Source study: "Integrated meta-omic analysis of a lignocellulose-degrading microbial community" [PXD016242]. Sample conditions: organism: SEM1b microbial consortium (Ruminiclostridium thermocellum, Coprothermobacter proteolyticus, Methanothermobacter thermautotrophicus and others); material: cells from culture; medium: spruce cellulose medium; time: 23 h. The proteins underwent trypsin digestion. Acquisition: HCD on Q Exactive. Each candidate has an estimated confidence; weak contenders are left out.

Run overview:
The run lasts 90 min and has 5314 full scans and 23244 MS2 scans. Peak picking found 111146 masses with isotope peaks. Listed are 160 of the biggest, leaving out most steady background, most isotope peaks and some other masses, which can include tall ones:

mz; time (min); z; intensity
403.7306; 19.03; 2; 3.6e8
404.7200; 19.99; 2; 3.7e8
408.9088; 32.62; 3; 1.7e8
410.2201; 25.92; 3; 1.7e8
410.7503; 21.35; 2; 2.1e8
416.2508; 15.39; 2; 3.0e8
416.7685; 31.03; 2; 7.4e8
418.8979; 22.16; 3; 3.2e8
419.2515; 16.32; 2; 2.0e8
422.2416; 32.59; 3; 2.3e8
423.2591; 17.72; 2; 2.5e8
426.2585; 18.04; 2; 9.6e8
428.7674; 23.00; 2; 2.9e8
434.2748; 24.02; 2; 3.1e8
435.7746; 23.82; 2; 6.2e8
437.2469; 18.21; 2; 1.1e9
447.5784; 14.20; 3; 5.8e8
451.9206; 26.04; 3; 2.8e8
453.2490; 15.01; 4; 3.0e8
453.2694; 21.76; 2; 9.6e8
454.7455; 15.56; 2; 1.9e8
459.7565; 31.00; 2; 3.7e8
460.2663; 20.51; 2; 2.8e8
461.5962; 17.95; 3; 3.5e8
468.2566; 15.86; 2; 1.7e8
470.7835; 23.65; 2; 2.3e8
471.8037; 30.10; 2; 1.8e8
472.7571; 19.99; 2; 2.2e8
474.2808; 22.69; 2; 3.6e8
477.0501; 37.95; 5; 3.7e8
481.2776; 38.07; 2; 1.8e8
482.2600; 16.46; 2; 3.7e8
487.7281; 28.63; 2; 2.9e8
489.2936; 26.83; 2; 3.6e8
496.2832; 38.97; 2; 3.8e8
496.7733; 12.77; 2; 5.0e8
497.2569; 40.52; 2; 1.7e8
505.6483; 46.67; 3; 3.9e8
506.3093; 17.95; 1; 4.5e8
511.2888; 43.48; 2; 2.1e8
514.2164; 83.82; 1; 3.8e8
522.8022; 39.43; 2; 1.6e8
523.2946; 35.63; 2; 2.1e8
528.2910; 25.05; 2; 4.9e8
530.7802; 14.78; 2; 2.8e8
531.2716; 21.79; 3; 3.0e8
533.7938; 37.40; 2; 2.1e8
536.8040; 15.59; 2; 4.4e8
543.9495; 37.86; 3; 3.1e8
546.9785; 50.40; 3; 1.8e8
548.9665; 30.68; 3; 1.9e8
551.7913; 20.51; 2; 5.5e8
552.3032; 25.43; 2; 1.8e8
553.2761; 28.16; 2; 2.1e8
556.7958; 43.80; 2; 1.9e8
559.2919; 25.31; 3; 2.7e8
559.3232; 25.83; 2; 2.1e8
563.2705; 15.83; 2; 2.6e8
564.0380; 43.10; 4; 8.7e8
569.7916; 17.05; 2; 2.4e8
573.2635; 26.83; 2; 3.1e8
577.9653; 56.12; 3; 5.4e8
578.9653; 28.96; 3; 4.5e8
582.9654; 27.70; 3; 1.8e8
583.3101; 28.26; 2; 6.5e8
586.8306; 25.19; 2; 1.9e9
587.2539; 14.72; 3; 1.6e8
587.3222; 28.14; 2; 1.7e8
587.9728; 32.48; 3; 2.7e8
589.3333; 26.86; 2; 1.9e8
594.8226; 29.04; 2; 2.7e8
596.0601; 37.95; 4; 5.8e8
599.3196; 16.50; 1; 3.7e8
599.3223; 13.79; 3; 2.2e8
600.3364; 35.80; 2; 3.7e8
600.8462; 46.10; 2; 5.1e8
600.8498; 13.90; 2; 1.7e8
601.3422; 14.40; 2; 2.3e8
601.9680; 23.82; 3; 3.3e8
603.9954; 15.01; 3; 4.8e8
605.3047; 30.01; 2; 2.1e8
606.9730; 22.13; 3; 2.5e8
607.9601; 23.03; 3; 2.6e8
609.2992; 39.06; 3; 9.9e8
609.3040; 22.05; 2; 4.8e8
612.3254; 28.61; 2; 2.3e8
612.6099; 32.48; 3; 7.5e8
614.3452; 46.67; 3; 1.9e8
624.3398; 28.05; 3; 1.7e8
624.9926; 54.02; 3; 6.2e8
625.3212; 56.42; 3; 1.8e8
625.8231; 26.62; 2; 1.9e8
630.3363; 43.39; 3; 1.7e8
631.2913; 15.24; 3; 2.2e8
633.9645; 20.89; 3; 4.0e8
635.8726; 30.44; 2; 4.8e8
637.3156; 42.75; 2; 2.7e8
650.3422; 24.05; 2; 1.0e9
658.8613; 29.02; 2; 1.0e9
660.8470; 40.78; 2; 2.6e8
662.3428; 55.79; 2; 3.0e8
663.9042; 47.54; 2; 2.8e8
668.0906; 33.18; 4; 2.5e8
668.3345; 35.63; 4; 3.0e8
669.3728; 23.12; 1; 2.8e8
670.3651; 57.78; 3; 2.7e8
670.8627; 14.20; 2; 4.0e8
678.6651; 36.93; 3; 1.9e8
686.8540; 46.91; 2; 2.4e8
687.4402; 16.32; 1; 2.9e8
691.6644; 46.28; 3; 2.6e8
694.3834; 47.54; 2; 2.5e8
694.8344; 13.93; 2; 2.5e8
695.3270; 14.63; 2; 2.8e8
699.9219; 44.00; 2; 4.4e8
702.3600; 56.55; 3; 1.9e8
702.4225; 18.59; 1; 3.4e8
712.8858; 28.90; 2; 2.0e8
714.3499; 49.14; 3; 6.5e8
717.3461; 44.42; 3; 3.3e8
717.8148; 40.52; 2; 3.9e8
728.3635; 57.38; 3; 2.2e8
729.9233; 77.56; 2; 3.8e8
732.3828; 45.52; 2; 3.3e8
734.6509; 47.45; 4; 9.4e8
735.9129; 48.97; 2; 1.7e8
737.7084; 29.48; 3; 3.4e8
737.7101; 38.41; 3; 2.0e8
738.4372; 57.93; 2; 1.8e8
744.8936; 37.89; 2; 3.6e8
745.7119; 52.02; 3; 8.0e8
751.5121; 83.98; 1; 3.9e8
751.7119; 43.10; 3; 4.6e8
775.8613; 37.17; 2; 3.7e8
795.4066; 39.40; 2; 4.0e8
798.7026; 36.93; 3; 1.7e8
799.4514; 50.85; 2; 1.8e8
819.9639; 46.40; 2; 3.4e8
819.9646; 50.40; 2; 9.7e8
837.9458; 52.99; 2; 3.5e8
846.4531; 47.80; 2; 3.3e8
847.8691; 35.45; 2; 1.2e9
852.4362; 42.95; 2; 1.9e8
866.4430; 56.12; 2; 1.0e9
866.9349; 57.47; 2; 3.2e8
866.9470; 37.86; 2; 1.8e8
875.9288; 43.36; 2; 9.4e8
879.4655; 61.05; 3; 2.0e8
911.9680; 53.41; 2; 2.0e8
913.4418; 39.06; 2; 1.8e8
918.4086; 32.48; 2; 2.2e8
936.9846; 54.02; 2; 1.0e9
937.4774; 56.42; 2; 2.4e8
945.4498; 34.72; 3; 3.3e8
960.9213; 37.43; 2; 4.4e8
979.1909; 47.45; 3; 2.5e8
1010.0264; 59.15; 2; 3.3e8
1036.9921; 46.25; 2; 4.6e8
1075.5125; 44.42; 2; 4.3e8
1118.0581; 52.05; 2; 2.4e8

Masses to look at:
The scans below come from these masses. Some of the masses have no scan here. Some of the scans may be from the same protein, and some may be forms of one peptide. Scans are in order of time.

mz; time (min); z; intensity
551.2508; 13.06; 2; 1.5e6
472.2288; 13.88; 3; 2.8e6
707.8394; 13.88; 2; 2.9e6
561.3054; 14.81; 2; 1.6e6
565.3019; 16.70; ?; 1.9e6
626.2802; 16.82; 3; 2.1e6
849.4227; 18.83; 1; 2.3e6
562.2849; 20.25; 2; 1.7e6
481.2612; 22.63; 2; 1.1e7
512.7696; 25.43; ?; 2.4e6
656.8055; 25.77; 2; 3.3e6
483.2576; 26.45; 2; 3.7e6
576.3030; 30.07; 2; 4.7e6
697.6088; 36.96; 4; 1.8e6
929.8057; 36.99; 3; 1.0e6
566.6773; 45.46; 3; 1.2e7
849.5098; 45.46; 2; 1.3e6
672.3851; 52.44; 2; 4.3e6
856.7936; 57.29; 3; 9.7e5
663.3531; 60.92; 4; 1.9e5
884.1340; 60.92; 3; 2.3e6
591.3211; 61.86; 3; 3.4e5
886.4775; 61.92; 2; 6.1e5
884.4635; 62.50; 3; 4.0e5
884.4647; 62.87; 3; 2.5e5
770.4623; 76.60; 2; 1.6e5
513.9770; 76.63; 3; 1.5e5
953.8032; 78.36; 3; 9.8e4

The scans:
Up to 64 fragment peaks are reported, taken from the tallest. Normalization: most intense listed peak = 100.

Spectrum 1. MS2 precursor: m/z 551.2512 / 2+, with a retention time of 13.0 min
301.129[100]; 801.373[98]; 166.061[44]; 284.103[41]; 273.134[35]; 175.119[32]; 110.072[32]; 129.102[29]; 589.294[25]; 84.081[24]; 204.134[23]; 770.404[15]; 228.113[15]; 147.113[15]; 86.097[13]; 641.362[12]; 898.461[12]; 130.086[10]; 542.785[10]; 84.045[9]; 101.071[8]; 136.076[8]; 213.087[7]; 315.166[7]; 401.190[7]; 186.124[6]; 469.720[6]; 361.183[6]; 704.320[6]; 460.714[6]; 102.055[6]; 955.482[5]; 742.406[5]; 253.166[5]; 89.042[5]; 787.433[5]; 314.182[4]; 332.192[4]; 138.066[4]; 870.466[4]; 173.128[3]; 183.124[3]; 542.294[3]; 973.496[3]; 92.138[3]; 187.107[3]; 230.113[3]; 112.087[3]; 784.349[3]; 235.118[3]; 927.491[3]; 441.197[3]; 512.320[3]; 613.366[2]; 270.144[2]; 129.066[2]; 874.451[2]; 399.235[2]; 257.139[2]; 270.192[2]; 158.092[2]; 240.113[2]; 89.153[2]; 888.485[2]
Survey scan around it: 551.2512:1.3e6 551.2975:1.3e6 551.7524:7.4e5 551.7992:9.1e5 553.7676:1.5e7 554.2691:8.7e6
Peaks accounted for: 175.12 = y1; 361.18 = y3; 589.29 = y5; 704.32 = y6; 801.37 = y7; 401.19 = y7^2; 469.72 = y8^2; 301.13 = b2; 158.09 = y1-NH3; 784.35 = y7-NH3; 460.71 = y8-H2O^2; 273.13 = a2; 213.09 = PD internal; 235.12 = HP internal; 441.20 = PDVE internal; 84.05 = Imm-E-H2O; 102.06 = Imm-E; 110.07 = Imm-H; 112.09 = Imm-R-NH3; 136.08 = Imm-Y
Best candidate: YHPDVEADR (99%)

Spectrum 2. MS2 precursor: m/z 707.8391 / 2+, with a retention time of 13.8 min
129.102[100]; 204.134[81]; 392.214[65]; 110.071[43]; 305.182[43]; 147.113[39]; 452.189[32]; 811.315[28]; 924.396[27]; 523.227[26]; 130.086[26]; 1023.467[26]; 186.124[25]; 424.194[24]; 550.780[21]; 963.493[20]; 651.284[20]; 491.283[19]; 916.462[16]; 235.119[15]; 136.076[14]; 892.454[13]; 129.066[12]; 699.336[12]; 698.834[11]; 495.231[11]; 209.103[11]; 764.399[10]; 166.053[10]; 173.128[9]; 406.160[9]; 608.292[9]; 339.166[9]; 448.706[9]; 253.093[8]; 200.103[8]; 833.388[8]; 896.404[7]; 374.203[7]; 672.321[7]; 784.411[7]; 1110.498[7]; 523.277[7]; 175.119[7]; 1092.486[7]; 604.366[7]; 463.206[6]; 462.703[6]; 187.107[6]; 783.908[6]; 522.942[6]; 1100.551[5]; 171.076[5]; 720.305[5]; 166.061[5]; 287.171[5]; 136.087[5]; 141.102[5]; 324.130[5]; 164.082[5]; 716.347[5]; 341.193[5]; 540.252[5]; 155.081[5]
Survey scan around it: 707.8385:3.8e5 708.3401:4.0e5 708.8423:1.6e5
Peaks accounted for: 147.11 = y1; 204.13 = y2; 305.18 = y3; 392.21 = y4; 491.28 = y5; 604.37 = y6; 764.40 = y7; 892.45 = y8; 963.49 = y9; 1100.55 = y10; 550.78 = y10^2; 608.29 = y11^2; 672.32 = y13^2; 129.07 = b2; 200.10 = b3; 452.19 = b5; 523.23 = b6; 651.28 = b7; 811.32 = b8; 406.16 = b8^2; 924.40 = b9; 462.70 = b9^2; 1023.47 = b10; 1110.50 = b11; 129.10 = y1-H2O; 130.09 = y1-NH3; 186.12 = y2-H2O; 187.11 = y2-NH3; 287.17 = y3-H2O; 374.20 = y4-H2O; 1092.49 = b11-H2O; 424.19 = a5; 495.23 = a6; 896.40 = a9; 698.83 = prec-H2O^2; 209.10 = HA internal; 253.09 = DH internal; 324.13 = ADH internal; 110.07 = Imm-H; 463.21 = b9^2 M+1; 699.34 = prec-H2O^2 M+1
Best candidate: AGADHAQC[Carbamidomethyl]IVSTGK (99%)

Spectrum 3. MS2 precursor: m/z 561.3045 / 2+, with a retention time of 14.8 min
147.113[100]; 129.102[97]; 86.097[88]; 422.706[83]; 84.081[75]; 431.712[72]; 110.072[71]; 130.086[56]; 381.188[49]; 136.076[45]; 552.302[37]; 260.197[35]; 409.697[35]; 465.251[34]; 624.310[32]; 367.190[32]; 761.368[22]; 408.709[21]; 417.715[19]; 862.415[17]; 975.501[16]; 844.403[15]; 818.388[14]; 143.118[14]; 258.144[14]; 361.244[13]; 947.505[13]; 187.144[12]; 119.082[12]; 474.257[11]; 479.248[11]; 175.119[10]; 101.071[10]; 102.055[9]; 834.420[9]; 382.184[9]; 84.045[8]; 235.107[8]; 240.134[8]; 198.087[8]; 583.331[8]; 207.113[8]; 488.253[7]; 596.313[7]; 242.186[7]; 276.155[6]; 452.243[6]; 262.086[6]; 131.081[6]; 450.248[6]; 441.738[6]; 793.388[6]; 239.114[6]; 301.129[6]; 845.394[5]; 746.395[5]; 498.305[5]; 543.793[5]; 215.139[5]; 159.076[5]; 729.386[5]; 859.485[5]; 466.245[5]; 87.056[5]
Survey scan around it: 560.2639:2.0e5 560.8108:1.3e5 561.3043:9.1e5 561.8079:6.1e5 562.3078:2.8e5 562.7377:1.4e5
Peaks accounted for: 147.11 = y1; 260.20 = y2; 361.24 = y3; 498.31 = y4; 382.18 = b3; 624.31 = b5; 761.37 = b6; 381.19 = b6^2; 862.42 = b7; 431.71 = b7^2; 975.50 = b8; 488.25 = b8^2; 129.10 = y1-H2O; 130.09 = y1-NH3; 242.19 = y2-H2O; 844.40 = b7-H2O; 845.39 = b7-NH3; 422.71 = b7-H2O^2; 479.25 = b8-H2O^2; 84.05 = a1; 198.09 = a2; 596.31 = a5; 834.42 = a7; 947.51 = a8; 552.30 = prec-H2O^2; 187.14 = TI-CO internal; 215.14 = TI internal; 239.11 = HT internal; 84.08 = Imm-K-NH3; 86.10 = Imm-L/I; 87.06 = Imm-N; 101.07 = Imm-Q; 102.06 = Imm-E; 110.07 = Imm-H
Best candidate: [Gln->pyro-Glu]-QNRLEHTIK (90%)

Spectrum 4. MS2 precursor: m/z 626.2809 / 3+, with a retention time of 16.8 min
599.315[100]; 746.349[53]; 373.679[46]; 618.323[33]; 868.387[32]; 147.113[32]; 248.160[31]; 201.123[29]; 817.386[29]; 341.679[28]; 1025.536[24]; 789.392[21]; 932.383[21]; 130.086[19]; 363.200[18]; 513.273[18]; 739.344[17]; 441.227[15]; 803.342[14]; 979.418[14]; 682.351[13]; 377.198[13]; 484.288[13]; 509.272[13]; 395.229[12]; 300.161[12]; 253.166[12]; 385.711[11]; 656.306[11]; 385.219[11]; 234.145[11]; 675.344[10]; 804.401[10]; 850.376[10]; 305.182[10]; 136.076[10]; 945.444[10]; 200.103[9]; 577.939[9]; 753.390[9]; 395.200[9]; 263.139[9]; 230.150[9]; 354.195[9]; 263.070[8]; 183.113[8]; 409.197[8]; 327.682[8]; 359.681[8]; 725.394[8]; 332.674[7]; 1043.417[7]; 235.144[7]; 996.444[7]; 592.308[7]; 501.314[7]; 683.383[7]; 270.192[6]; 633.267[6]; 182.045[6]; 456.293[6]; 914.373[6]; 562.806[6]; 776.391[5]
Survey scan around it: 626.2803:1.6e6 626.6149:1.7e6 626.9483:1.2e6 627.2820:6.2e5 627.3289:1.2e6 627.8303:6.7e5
Peaks accounted for: 147.11 = y1; 248.16 = y2; 395.23 = y3; 509.27 = y4; 803.34 = y6; 932.38 = y7; 270.19 = b2; 385.22 = b3; 484.29 = b4; 599.32 = b5; 300.16 = b5^2; 746.35 = b6; 373.68 = b6^2; 817.39 = b7; 409.20 = b7^2; 945.44 = b8; 130.09 = y1-NH3; 230.15 = y2-H2O; 914.37 = y7-H2O; 1043.42 = y8-NH3; 253.17 = b2-NH3; 682.35 = b6-CH4SO; 753.39 = b7-CH4SO; 456.29 = a4; 789.39 = a7; 200.10 = AQ internal; 263.07 = DM[Oxidation] internal
Best candidate: IRDVDM[Oxidation]AQEMM[Dioxidation]NFTK (55%); else IRDVDM[Oxidation]AQEM[Dioxidation]MNFTK (30%)
Positional isomers that this scan does not fully resolve.

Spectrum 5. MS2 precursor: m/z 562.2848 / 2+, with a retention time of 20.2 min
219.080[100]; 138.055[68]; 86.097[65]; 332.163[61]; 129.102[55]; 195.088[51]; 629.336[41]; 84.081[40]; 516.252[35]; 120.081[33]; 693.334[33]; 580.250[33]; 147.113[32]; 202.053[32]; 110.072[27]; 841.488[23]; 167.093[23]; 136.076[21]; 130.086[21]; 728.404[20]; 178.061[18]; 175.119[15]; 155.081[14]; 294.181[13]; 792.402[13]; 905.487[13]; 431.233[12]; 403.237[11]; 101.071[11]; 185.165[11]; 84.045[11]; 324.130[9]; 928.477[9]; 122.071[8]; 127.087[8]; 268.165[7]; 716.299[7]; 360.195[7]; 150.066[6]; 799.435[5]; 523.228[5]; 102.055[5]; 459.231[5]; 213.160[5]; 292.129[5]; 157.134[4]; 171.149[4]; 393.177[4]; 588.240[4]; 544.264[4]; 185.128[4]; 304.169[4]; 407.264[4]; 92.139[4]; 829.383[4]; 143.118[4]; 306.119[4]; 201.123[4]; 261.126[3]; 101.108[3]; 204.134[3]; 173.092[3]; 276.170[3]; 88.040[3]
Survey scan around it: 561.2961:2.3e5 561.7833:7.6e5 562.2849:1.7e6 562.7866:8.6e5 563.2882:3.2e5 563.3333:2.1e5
Peaks accounted for: 147.11 = y1; 294.18 = y2; 407.26 = y3; 268.17 = y4^2; 799.44 = y6; 928.48 = y7; 195.09 = b2; 324.13 = b3; 588.24 = b5; 716.30 = b6; 829.38 = b7; 129.10 = y1-H2O; 130.09 = y1-NH3; 276.17 = y2-H2O; 306.12 = b3-H2O; 167.09 = a2; 393.18 = TYQ internal; 84.05 = Imm-E-H2O; 84.08 = Imm-K-NH3; 86.10 = Imm-L/I; 101.07 = Imm-Q; 101.11 = Imm-K; 102.06 = Imm-E; 110.07 = Imm-H; 120.08 = Imm-F; 136.08 = Imm-Y
Best candidate: GHETYQIFK isolated at M+1 (99%)

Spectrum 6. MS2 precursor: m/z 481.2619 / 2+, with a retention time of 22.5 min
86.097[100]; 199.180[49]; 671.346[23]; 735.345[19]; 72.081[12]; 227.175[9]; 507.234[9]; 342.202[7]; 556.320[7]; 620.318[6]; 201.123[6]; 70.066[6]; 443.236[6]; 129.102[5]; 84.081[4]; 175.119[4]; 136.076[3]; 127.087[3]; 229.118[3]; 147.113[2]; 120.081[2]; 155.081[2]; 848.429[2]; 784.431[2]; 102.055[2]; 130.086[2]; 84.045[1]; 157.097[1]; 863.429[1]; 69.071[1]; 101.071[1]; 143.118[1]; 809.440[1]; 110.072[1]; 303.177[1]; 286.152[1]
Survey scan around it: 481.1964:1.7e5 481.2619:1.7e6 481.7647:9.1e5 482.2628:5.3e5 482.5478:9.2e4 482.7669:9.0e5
Peaks accounted for: 175.12 = y1; 303.18 = y2; 507.23 = y4; 620.32 = y5; 735.35 = y6; 848.43 = y7; 227.18 = b2; 342.20 = b3; 286.15 = y2-NH3; 443.24 = y4-CH4SO; 556.32 = y5-CH4SO; 671.35 = y6-CH4SO; 784.43 = y7-CH4SO; 199.18 = a2; 201.12 = ID-CO internal; 229.12 = ID internal; 84.05 = Imm-Q-NH3; 86.10 = Imm-L/I; 101.07 = Imm-Q
Best candidate: LIDIGM[Oxidation]QR (99%)

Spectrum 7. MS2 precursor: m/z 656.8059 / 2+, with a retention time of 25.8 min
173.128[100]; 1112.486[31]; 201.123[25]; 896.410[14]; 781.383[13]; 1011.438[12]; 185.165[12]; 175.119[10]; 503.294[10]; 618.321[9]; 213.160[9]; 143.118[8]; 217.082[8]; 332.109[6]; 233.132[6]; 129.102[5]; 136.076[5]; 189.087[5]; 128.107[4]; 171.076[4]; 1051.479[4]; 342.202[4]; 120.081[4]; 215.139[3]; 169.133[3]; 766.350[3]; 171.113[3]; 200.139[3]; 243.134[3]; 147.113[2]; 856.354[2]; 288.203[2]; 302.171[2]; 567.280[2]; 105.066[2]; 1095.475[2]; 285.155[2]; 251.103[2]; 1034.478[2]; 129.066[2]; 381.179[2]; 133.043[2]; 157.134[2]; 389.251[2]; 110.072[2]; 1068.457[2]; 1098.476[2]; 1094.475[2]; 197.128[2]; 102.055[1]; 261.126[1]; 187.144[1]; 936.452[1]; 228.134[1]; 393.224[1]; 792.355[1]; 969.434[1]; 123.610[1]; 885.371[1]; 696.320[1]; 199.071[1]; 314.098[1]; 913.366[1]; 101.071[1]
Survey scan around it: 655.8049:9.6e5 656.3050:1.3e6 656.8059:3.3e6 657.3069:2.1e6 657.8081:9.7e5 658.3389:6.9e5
Peaks accounted for: 175.12 = y1; 288.20 = y2; 389.25 = y3; 503.29 = y4; 618.32 = y5; 781.38 = y6; 896.41 = y7; 1011.44 = y8; 1112.49 = y9; 201.12 = b2; 302.17 = b3; 1094.48 = y9-H2O; 173.13 = a2; 187.14 = IT-CO internal; 189.09 = TD-CO internal; 197.13 = IT-H2O internal; 199.07 = TD-H2O internal; 215.14 = IT internal; 217.08 = TD internal; 314.10 = TDD-H2O internal; 332.11 = TDD internal; 136.08 = Imm-Y; 1095.48 = y9-H2O M+1
Best candidate: SITDDYDNTLR (99%)
Looks chimeric with: VLEIC[Carbamidomethyl]ESVM[Oxidation]SK (2+, m/z 655.82): 147.11 = y1; 213.16 = b2; 342.20 = b3; 381.18 = y3; 567.28 = y5; 696.32 = y6; 856.35 = y7; 969.43 = y8; 1098.48 = y9

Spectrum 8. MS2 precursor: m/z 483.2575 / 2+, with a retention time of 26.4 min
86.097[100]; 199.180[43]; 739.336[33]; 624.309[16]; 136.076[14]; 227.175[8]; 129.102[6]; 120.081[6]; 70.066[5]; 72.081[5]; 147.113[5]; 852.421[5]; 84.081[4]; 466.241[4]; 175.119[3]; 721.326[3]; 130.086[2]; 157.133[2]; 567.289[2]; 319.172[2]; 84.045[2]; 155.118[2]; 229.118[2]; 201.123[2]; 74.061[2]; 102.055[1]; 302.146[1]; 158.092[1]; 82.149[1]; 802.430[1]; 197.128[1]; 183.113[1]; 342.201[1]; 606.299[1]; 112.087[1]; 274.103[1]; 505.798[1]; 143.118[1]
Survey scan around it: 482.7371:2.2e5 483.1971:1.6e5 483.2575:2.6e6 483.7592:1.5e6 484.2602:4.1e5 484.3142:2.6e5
Peaks accounted for: 175.12 = y1; 319.17 = y3; 466.24 = y4; 567.29 = y5; 624.31 = y6; 739.34 = y7; 852.42 = y8; 227.18 = b2; 342.20 = b3; 158.09 = y1-NH3; 302.15 = y3-NH3; 606.30 = y6-H2O; 721.33 = y7-H2O; 199.18 = a2; 201.12 = LD-CO internal; 229.12 = LD internal; 274.10 = DGT internal; 74.06 = Imm-T; 86.10 = Imm-L/I; 112.09 = Imm-R-NH3; 120.08 = Imm-F
Best candidate: LLDGTFSGR (99%)

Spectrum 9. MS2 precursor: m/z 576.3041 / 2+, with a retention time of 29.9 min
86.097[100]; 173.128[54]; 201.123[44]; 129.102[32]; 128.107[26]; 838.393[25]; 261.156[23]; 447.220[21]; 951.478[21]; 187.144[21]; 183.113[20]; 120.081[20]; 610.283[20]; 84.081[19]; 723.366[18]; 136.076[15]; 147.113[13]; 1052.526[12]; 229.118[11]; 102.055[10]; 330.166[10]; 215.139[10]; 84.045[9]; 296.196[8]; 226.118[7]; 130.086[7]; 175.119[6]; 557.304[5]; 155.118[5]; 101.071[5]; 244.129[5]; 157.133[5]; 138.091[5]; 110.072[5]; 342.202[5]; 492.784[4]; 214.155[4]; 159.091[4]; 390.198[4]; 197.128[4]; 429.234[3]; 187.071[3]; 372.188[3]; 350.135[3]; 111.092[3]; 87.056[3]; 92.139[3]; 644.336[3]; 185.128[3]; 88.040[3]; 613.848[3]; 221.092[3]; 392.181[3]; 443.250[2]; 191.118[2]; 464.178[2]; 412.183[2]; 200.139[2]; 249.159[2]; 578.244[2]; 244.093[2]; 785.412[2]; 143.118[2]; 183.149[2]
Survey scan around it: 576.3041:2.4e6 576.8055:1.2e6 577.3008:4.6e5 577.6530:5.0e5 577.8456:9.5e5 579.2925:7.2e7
Peaks accounted for: 147.11 = y1; 261.16 = y2; 390.20 = y3; 447.22 = y4; 610.28 = y5; 723.37 = y6; 838.39 = y7; 951.48 = y8; 1052.53 = y9; 201.12 = b2; 429.23 = b4; 129.10 = y1-H2O; 130.09 = y1-NH3; 244.13 = y2-NH3; 372.19 = y3-H2O; 183.11 = b2-H2O; 296.20 = b3-H2O; 173.13 = a2; 187.07 = GE internal; 187.14 = TL-CO internal; 197.13 = TL-H2O internal; 215.14 = TL internal; 221.09 = YG internal; 229.12 = LD internal; 244.09 = EN internal; 330.17 = TLD internal; 342.20 = LDL internal; 350.14 = YGE internal; 392.18 = DLY internal; 443.25 = TLDL internal; 464.18 = YGEN internal; 84.05 = Imm-E-H2O; 84.08 = Imm-K-NH3; 86.10 = Imm-L/I; 87.06 = Imm-N; 88.04 = Imm-D; 102.06 = Imm-E; 136.08 = Imm-Y
Best candidate: VTLDLYGENK (99%)

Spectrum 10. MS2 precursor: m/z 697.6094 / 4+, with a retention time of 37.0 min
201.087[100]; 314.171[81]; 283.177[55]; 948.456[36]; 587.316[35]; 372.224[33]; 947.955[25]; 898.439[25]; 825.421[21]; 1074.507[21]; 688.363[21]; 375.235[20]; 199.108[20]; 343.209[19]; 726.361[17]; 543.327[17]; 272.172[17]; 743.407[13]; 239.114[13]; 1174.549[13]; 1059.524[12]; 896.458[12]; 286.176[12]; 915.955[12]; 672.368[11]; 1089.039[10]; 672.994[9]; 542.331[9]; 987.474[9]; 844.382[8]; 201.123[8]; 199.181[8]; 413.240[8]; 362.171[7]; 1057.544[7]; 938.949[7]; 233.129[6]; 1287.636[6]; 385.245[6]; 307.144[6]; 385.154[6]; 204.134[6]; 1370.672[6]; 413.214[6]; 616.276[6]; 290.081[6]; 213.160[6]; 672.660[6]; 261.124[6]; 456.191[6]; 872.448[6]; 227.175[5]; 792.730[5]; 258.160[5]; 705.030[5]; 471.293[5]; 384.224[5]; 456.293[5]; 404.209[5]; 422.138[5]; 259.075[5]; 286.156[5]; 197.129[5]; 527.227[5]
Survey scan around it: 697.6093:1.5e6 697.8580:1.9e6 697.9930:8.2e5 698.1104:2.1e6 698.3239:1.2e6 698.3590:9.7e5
Peaks accounted for: 375.24 = y3; 587.32 = y5; 688.36 = y6; 825.42 = y7; 413.21 = y7^2; 896.46 = y8; 1059.52 = y9; 1174.55 = y10; 1287.64 = y11; 947.96 = y16^2; 1089.04 = y19^2; 726.36 = y19^3; 201.09 = b2; 314.17 = b3; 413.24 = b4; 404.21 = y7-H2O^2; 1370.67 = y12-CH4SO; 915.96 = y16-CH4SO^2; 938.95 = y16-H2O^2; 286.18 = a3; 385.25 = a4; 197.13 = VP internal; 199.11 = PT internal; 201.12 = TV internal; 213.16 = IV internal; 233.13 = PY-CO internal; 239.11 = HT internal; 261.12 = PY internal; 283.18 = PGK internal; 362.17 = PYT internal; 384.22 = TPGK internal; 948.46 = y16^2 M+1
Best candidate: AEIVPTPGKPYTVM[Oxidation]IDYAHTPDSLR (99%)

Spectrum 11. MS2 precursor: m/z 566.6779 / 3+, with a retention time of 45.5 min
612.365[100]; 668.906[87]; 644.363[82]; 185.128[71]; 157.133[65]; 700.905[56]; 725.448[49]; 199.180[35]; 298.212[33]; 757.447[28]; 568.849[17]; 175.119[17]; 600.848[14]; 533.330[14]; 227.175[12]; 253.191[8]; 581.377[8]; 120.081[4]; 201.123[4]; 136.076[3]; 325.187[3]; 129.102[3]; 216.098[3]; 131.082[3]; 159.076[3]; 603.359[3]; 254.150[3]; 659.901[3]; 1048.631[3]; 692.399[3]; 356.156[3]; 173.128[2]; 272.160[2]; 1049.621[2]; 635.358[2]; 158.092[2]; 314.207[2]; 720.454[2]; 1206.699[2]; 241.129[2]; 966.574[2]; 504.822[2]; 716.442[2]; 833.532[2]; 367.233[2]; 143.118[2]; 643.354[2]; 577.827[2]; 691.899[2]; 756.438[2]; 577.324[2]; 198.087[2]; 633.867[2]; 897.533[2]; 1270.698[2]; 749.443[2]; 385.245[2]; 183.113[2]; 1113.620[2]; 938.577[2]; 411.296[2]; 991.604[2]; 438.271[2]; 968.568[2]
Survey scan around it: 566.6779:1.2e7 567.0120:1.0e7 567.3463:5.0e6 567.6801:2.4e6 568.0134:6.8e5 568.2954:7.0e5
Peaks accounted for: 175.12 = y1; 600.85 = y11^2; 644.36 = y12^2; 700.91 = y13^2; 757.45 = y14^2; 185.13 = b2; 298.21 = b3; 411.30 = b4; 897.53 = b10; 158.09 = y1-NH3; 581.38 = y5-CH4SO; 968.57 = y8-NH3; 568.85 = y11-CH4SO^2; 1270.70 = y12-NH3; 612.37 = y12-CH4SO^2; 635.36 = y12-H2O^2; 668.91 = y13-CH4SO^2; 691.90 = y13-H2O^2; 692.40 = y13-NH3^2; 725.45 = y14-CH4SO^2; 157.13 = a2; 131.08 = SA-CO internal; 159.08 = SA internal; 173.13 = IS-CO internal; 183.11 = IS-H2O internal; 198.09 = SAG-H2O internal; 199.18 = LI-CO internal; 201.12 = IS internal; 216.10 = SAG internal; 227.18 = LI internal; 254.15 = ISA-H2O internal; 272.16 = ISA internal; 314.21 = IIS internal; 385.25 = IISA internal
Best candidate: ALIISAGSALRPLLM[Oxidation]R (90%)

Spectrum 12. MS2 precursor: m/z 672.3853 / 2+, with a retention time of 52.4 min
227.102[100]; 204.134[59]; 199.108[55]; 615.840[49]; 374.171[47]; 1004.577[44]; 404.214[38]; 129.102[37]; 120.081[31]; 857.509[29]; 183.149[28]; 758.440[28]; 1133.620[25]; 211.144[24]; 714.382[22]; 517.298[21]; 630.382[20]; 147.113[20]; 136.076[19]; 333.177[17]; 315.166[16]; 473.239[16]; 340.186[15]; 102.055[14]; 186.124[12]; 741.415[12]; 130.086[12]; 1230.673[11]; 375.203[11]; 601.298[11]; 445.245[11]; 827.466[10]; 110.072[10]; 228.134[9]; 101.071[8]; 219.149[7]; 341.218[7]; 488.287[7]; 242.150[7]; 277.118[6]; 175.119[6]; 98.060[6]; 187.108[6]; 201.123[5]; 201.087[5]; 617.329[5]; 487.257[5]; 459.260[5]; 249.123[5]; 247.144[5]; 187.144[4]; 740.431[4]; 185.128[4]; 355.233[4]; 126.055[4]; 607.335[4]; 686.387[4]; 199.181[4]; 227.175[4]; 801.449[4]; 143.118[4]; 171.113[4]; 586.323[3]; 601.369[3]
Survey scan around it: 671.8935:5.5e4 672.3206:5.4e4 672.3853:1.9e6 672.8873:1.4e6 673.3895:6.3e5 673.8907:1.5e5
Peaks accounted for: 147.11 = y1; 517.30 = y5; 630.38 = y6; 1004.58 = y9; 1133.62 = y10; 1230.67 = y11; 615.84 = y11^2; 211.14 = b2; 340.19 = b3; 714.38 = b6; 827.47 = b7; 129.10 = y1-H2O; 130.09 = y1-NH3; 201.12 = y2-NH3; 607.34 = y11-NH3^2; 183.15 = a2; 686.39 = a6; 375.20 = M[Oxidation]VK internal; 488.29 = M[Oxidation]VKL internal; 601.30 = PEM[Oxidation]VK internal; 102.06 = Imm-E
Best candidate: LPEM[Oxidation]VKLAVEAK (99%)

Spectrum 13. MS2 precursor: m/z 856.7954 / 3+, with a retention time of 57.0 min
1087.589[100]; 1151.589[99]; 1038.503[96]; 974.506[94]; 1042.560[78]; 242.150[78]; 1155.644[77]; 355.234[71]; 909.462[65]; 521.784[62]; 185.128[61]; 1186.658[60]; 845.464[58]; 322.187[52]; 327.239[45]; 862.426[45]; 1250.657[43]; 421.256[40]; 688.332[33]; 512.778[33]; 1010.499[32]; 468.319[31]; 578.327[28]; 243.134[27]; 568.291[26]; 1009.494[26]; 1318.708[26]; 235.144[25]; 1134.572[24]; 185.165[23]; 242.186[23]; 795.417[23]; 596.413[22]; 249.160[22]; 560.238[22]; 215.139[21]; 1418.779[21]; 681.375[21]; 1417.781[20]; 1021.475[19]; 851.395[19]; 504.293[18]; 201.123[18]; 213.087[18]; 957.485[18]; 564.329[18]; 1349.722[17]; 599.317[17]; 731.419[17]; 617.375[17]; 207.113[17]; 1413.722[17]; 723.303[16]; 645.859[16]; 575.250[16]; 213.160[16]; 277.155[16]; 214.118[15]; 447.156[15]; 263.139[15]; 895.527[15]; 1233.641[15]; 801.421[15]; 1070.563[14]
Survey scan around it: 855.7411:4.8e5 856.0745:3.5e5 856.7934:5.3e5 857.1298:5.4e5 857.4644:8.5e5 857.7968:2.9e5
Peaks accounted for: 322.19 = y2; 421.26 = y3; 568.29 = y4; 681.38 = y5; 795.42 = y6; 909.46 = y7; 1038.50 = y8; 1151.59 = y9; 1250.66 = y10; 1413.72 = y11; 185.13 = b2; 242.15 = b3; 355.23 = b4; 468.32 = b5; 596.41 = b6; 895.53 = b9; 1042.56 = b10; 521.78 = b10^2; 1155.64 = b11; 578.33 = b11^2; 1318.71 = b12; 1417.78 = b13; 504.29 = y4-CH4SO; 617.38 = y5-CH4SO; 731.42 = y6-CH4SO; 845.46 = y7-CH4SO; 974.51 = y8-CH4SO; 1021.48 = y8-NH3; 1087.59 = y9-CH4SO; 1186.66 = y10-CH4SO; 1233.64 = y10-NH3; 1349.72 = y11-CH4SO; 512.78 = b10-H2O^2; 327.24 = a4; 185.17 = VI-CO internal; 213.09 = PD internal; 213.16 = VI internal; 215.14 = IE-CO internal; 235.14 = YV-CO internal; 242.19 = LK internal; 243.13 = IE internal; 249.16 = LY-CO internal; 263.14 = YV internal; 277.16 = LY internal; 447.16 = PDSM[Oxidation] internal; 560.24 = PDSM[Oxidation]L internal; 723.30 = PDSM[Oxidation]LY internal; 1418.78 = b13 M+1
Best candidate: IAGLLKPDSM[Oxidation]LYVIENNLM[Oxidation]VFR (99%)

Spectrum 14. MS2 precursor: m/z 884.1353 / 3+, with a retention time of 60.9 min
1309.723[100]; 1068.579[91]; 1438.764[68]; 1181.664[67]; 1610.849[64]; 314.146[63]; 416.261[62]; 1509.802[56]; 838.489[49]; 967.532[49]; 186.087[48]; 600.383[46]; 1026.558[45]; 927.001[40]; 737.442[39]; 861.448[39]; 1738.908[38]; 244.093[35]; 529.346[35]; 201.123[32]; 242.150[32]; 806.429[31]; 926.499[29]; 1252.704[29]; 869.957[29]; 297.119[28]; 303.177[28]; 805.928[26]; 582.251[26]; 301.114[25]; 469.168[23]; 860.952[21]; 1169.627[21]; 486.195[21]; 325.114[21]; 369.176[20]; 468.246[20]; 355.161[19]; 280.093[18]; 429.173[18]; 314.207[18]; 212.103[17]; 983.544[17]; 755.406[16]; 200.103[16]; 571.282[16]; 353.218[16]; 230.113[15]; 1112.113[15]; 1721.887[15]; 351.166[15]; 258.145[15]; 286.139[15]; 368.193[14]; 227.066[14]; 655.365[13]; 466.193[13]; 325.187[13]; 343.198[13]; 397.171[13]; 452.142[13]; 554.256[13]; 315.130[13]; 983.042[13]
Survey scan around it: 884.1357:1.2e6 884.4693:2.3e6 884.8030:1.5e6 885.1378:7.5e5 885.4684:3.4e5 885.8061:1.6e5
Peaks accounted for: 303.18 = y2; 416.26 = y3; 529.35 = y4; 600.38 = y5; 737.44 = y6; 838.49 = y7; 967.53 = y8; 1068.58 = y9; 1181.66 = y10; 1252.70 = y11; 1309.72 = y12; 655.37 = y12^2; 1438.76 = y13; 1509.80 = y14; 755.41 = y14^2; 1610.85 = y15; 805.93 = y15^2; 1738.91 = y16; 869.96 = y16^2; 926.50 = y17^2; 983.04 = y18^2; 1026.56 = y19^2; 186.09 = b2; 314.15 = b3; 429.17 = b4; 486.20 = b5; 1721.89 = y16-NH3; 860.95 = y16-H2O^2; 861.45 = y16-NH3^2; 297.12 = b3-NH3; 469.17 = b5-NH3; 582.25 = b6-NH3; 200.10 = AQ internal; 201.12 = IS internal; 212.10 = QT-H2O internal; 230.11 = QT internal; 242.15 = IQ internal; 244.09 = QD internal; 258.15 = GIS internal; 286.14 = DGI internal; 301.11 = QDG internal; 314.21 = ISL internal; 315.13 = AQD internal; 325.19 = IQT-H2O internal; 343.20 = IQT internal; 806.43 = y15^2 M+1; 927.00 = y17^2 M+1; 983.54 = y18^2 M+1
Best candidate: NAQDGISLIQTAEGALTETHAILQR (99%)

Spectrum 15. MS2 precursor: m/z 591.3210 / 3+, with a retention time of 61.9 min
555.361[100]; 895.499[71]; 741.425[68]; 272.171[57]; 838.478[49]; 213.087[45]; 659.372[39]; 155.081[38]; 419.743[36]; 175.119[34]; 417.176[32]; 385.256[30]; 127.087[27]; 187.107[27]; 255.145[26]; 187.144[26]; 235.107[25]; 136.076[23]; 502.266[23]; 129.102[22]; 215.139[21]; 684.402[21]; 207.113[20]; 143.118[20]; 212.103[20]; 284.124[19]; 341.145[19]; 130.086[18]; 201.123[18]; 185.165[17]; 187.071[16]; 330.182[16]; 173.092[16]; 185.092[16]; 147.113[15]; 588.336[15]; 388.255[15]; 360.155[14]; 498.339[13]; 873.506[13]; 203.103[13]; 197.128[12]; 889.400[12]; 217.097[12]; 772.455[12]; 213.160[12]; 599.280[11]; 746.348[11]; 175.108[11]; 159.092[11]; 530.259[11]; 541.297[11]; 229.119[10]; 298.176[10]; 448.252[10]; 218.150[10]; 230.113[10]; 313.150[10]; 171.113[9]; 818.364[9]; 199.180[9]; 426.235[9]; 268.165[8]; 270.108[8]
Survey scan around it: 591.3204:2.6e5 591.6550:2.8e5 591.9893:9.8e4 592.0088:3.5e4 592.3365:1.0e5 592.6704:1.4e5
Peaks accounted for: 175.12 = y1; 272.17 = y2; 385.26 = y3; 498.34 = y4; 555.36 = y5; 684.40 = y6; 741.43 = y7; 838.48 = y8; 419.74 = y8^2; 895.50 = y9; 448.25 = y9^2; 235.11 = b2; 255.15 = y2-NH3; 217.10 = b2-H2O; 330.18 = b3-H2O; 746.35 = b7-H2O; 207.11 = a2; 127.09 = GP-CO internal; 143.12 = GI-CO internal; 155.08 = GP internal; 171.11 = GI internal; 185.09 = PD-CO internal; 187.07 = GE internal; 201.12 = SI internal; 212.10 = GPG internal; 213.09 = PD internal; 268.17 = IGP internal; 284.12 = PGE internal; 298.18 = SIP internal; 341.15 = GPGE internal; 360.16 = PDF internal; 417.18 = PDFG internal; 530.26 = PDFGI internal
Best candidate: FSIPDFGIGPGEGIIPR (99%)

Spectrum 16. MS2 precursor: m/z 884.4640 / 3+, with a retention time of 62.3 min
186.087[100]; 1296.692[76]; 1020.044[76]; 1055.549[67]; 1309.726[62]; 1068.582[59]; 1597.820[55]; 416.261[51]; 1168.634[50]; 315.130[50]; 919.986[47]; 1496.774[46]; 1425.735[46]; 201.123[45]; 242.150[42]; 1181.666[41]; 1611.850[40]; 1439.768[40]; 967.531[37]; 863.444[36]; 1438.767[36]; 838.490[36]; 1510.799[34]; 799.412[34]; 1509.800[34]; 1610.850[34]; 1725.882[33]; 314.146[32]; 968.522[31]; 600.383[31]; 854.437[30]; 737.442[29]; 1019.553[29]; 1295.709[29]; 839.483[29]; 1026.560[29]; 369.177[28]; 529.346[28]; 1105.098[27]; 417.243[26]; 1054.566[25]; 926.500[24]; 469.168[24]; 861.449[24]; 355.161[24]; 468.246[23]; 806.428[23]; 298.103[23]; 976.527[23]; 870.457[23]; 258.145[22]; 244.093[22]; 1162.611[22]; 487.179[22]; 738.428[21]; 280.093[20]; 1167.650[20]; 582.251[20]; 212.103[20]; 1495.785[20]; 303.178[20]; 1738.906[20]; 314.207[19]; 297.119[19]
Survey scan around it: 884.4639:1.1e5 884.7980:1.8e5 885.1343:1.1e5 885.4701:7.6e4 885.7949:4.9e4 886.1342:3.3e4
Against scan 14, the neutral mass is about 0.99 Da heavier. The peaks in common include that scan's y10, y12, y13, y14, y15, y16, y17^2 and y19^2. Moved by the same mass: scan 14's b3 to 315.13, b5 to 487.18.
Peaks accounted for: 303.18 = y2; 416.26 = y3; 529.35 = y4; 600.38 = y5; 737.44 = y6; 838.49 = y7; 967.53 = y8; 1068.58 = y9; 1181.67 = y10; 1309.73 = y12; 1438.77 = y13; 1509.80 = y14; 1610.85 = y15; 1738.91 = y16; 926.50 = y17^2; 1026.56 = y19^2; 186.09 = b2; 315.13 = b3; 487.18 = b5; 861.45 = y16-NH3^2; 297.12 = b3-H2O; 298.10 = b3-NH3; 469.17 = b5-H2O; 582.25 = b6-H2O; 242.15 = GAL internal; 258.15 = GIS internal; 314.21 = ISL internal; 1439.77 = y13 M+1; 1510.80 = y14 M+1; 1611.85 = y15 M+1
Best candidate: NAQ[Deamidated]DGISLIQTAEGALTETHAILQR (85%); else NAQDGISLIQTAEGALTETHAILQR isolated at M+1 (10%)
Either deamidation, or the instrument picked a heavier isotope.

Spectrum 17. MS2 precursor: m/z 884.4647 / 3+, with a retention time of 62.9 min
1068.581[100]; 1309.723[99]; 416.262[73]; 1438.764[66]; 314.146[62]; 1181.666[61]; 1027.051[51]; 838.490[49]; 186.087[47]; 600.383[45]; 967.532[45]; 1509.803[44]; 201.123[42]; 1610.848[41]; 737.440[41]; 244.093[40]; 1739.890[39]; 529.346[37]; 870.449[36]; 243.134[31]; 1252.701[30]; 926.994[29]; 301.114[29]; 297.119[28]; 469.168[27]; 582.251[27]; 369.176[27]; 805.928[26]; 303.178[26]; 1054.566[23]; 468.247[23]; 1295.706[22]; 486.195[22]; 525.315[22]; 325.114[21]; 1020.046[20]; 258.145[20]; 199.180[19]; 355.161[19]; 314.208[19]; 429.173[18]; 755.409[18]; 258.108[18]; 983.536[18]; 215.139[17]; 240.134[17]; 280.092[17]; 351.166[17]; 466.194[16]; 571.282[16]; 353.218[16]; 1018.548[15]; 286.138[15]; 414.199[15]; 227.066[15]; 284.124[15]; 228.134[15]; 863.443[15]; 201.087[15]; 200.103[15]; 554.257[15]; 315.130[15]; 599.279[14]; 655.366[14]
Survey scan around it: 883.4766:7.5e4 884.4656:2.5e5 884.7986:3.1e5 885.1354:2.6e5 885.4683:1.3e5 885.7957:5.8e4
Same precursor as scan 16. A modification may sit on another residue here, which would move the fragments between the two sites. Shared peaks include scan 16's y7, y8, y9, y10, y12, y13, y14 and y15.
Peaks accounted for: 303.18 = y2; 416.26 = y3; 529.35 = y4; 600.38 = y5; 737.44 = y6; 838.49 = y7; 967.53 = y8; 1068.58 = y9; 1181.67 = y10; 1252.70 = y11; 1309.72 = y12; 655.37 = y12^2; 1438.76 = y13; 1509.80 = y14; 755.41 = y14^2; 1610.85 = y15; 805.93 = y15^2; 1739.89 = y16; 870.45 = y16^2; 926.99 = y17^2; 983.54 = y18^2; 1027.05 = y19^2; 186.09 = b2; 314.15 = b3; 429.17 = b4; 486.20 = b5; 599.28 = b6; 297.12 = b3-NH3; 469.17 = b5-NH3; 582.25 = b6-NH3; 571.28 = a6; 200.10 = AQ internal; 201.09 = AE internal; 201.12 = IS internal; 215.14 = LT internal; 240.13 = GIS-H2O internal; 243.13 = IQ[Deamidated] internal; 244.09 = QD internal; 258.11 = AEG internal; 258.15 = GIS internal; 286.14 = DGI internal; 301.11 = QDG internal; 314.21 = ISL internal; 315.13 = AQD internal; 414.20 = QDGI internal
Best candidate: NAQDGISLIQ[Deamidated]TAEGALTETHAILQR (99%)

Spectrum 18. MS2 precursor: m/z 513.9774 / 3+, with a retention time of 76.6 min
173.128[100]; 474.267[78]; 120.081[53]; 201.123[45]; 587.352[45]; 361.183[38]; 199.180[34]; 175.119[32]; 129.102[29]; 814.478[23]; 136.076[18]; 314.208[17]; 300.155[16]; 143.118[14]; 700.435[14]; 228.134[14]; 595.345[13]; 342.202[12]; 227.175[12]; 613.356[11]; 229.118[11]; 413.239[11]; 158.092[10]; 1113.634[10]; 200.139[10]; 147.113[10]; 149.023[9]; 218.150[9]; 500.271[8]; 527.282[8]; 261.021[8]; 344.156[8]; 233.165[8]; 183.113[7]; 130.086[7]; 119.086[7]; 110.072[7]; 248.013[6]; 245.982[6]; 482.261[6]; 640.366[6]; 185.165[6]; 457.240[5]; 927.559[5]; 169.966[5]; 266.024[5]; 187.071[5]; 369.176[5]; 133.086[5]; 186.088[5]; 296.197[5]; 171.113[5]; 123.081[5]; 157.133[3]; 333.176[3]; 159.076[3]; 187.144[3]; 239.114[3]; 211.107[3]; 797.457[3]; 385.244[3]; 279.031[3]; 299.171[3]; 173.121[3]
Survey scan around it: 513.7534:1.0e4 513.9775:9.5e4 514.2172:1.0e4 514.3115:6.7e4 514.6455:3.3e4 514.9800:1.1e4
Peaks accounted for: 175.12 = y1; 361.18 = y3; 474.27 = y4; 587.35 = y5; 700.44 = y6; 814.48 = y7; 927.56 = y8; 1113.63 = y10; 201.12 = b2; 314.21 = b3; 613.36 = b6; 158.09 = y1-NH3; 344.16 = y3-NH3; 457.24 = y4-NH3; 797.46 = y7-NH3; 183.11 = b2-H2O; 296.20 = b3-H2O; 595.35 = b6-H2O; 173.13 = a2; 143.12 = IG-CO internal; 159.08 = DA-CO internal; 171.11 = IG internal; 187.07 = DA internal; 199.18 = II-CO internal; 200.14 = IN-CO internal; 227.18 = II internal; 228.13 = IN internal; 229.12 = ID internal; 299.17 = AIN internal; 300.16 = IDA internal; 342.20 = IID internal; 413.24 = IIDA internal
Best candidate: SIIIDAINLIIGER (99%)

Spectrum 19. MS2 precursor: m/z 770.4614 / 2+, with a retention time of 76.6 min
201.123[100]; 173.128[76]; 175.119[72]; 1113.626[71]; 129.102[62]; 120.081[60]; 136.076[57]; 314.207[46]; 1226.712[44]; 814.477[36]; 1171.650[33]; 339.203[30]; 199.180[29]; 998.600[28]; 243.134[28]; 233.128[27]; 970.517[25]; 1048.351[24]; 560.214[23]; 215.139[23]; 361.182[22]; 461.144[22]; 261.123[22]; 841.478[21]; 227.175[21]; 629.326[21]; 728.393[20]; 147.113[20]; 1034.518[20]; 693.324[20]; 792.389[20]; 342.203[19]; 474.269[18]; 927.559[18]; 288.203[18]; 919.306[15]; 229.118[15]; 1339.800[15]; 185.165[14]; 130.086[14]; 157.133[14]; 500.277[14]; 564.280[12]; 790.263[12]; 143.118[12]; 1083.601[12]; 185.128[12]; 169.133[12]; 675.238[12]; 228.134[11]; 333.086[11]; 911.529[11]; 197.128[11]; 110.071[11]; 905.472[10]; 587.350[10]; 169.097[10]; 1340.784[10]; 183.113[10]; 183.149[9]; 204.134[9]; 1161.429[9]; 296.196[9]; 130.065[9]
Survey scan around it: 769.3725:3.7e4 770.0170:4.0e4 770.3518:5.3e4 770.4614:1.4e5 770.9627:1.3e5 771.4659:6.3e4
Same neutral mass as scan 18, in a different charge state and at about the same time. Recurring here: scan 18's b3, y1, y3, y4, y5, y7, y8 and y10.
Peaks accounted for: 175.12 = y1; 361.18 = y3; 474.27 = y4; 587.35 = y5; 814.48 = y7; 927.56 = y8; 998.60 = y9; 1113.63 = y10; 1226.71 = y11; 1339.80 = y12; 201.12 = b2; 314.21 = b3; 183.11 = b2-H2O; 296.20 = b3-H2O; 173.13 = a2; 342.20 = IID internal
Best candidate: SIIIDAINLIIGER (99%)

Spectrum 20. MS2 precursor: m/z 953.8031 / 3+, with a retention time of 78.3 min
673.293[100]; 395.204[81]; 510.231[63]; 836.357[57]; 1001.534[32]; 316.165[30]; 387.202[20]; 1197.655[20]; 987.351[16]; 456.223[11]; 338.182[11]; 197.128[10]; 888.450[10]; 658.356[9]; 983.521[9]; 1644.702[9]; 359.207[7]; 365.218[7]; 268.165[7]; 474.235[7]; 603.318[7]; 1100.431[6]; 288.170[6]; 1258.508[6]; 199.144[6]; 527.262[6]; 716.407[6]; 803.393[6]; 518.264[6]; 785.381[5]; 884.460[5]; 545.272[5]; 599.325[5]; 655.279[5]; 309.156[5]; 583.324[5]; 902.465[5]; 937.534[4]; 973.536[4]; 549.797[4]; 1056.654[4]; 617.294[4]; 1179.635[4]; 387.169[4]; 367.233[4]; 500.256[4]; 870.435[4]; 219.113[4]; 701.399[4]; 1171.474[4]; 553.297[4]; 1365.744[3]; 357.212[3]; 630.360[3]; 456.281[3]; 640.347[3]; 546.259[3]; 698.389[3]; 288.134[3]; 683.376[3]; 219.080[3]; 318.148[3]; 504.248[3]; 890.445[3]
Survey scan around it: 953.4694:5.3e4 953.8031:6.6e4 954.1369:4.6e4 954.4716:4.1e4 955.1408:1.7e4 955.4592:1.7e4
Peaks accounted for: no assignments
Best candidate: no confident match

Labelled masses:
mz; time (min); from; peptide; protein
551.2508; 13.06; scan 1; YHPDVEADR; 6-hydroxymethylpterin diphosphokinase MptE-like domain-containing protein (A3DHK6)
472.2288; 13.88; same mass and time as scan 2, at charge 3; AGADHAQC[Carbamidomethyl]IVSTGK; tldD
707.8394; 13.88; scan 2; AGADHAQC[Carbamidomethyl]IVSTGK; tldD
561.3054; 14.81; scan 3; [Gln->pyro-Glu]-QNRLEHTIK; Flagellin (A3DHK9)
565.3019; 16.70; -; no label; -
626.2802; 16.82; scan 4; IRDVDM[Oxidation]AQEMM[Dioxidation]NFTK (site uncertain); Flagellin (A3DHK9)
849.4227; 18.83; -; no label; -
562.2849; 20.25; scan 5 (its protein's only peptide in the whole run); GHETYQIFK isolated at M+1; murE (rests on one peptide)
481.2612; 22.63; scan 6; LIDIGM[Oxidation]QR; tldD
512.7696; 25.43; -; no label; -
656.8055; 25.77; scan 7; SITDDYDNTLR; 6-hydroxymethylpterin diphosphokinase MptE-like domain-containing protein (A3DHK6)
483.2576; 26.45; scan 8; LLDGTFSGR; Flagellin (A3DHK9)
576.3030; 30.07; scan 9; VTLDLYGENK; 6-hydroxymethylpterin diphosphokinase MptE-like domain-containing protein (A3DHK6)
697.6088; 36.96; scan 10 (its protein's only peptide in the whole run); AEIVPTPGKPYTVM[Oxidation]IDYAHTPDSLR; murE (rests on one peptide)
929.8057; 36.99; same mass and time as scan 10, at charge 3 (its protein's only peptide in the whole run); AEIVPTPGKPYTVM[Oxidation]IDYAHTPDSLR; murE (rests on one peptide)
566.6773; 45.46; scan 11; ALIISAGSALRPLLM[Oxidation]R; 6-hydroxymethylpterin diphosphokinase MptE-like domain-containing protein (A3DHK6)
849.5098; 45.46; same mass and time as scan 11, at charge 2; ALIISAGSALRPLLM[Oxidation]R; 6-hydroxymethylpterin diphosphokinase MptE-like domain-containing protein (A3DHK6)
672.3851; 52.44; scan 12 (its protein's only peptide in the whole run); LPEM[Oxidation]VKLAVEAK; Radical SAM domain protein (A3DIH5) (rests on one peptide)
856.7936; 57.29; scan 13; IAGLLKPDSM[Oxidation]LYVIENNLM[Oxidation]VFR; 6-hydroxymethylpterin diphosphokinase MptE-like domain-containing protein (A3DHK6)
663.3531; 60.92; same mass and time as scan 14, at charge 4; NAQDGISLIQTAEGALTETHAILQR; Flagellin (A3DHK9)
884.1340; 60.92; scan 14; NAQDGISLIQTAEGALTETHAILQR; Flagellin (A3DHK9)
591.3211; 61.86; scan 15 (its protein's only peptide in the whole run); FSIPDFGIGPGEGIIPR; BREX system Lon protease-like BrxL N-terminal domain-containing protein (B5Y6D7) (rests on one peptide)
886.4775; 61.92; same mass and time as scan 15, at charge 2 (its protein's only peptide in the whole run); FSIPDFGIGPGEGIIPR; BREX system Lon protease-like BrxL N-terminal domain-containing protein (B5Y6D7) (rests on one peptide)
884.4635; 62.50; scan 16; NAQ[Deamidated]DGISLIQTAEGALTETHAILQR; Flagellin (A3DHK9)
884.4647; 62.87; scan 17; NAQDGISLIQ[Deamidated]TAEGALTETHAILQR; Flagellin (A3DHK9)
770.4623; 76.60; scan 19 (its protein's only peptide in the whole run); SIIIDAINLIIGER; DNA repair protein RecN (F4LV07) (rests on one peptide)
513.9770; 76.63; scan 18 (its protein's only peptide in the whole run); SIIIDAINLIIGER; DNA repair protein RecN (F4LV07) (rests on one peptide)
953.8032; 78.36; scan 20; no label; -

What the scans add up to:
- Scans 1, 7, 9, 11 and 13: 5 peptides of 6-hydroxymethylpterin diphosphokinase MptE-like domain-containing protein (Cthe_2233, A3DHK6, Acetivibrio thermocellus). These scans cover residues 46-55, 63-71, 98-119, 193-203 and 252-267 of its 470 residues.
- Scans 2 and 6: 2 peptides of Putative Zn-dependent protease (tldD, L7VQ05, Thermoclostridium stercorarium). These scans cover residues 18-31 and 199-206 of its 432 residues.
- Scans 3, 4, 8, 14, 16 and 17: 4 peptides of Flagellin (Cthe_2236, A3DHK9, Acetivibrio thermocellus). These scans cover residues 65-89, 135-143, 207-215 and 231-245 of its 272 residues.
- Scans 5 and 10: 2 peptides of UDP-N-acetylmuramoyl-L-alanyl-D-glutamate--2,6-diaminopimelate ligase (murE, L7VS35, Thermoclostridium stercorarium). These scans cover residues 330-354 and 456-464 of its 484 residues.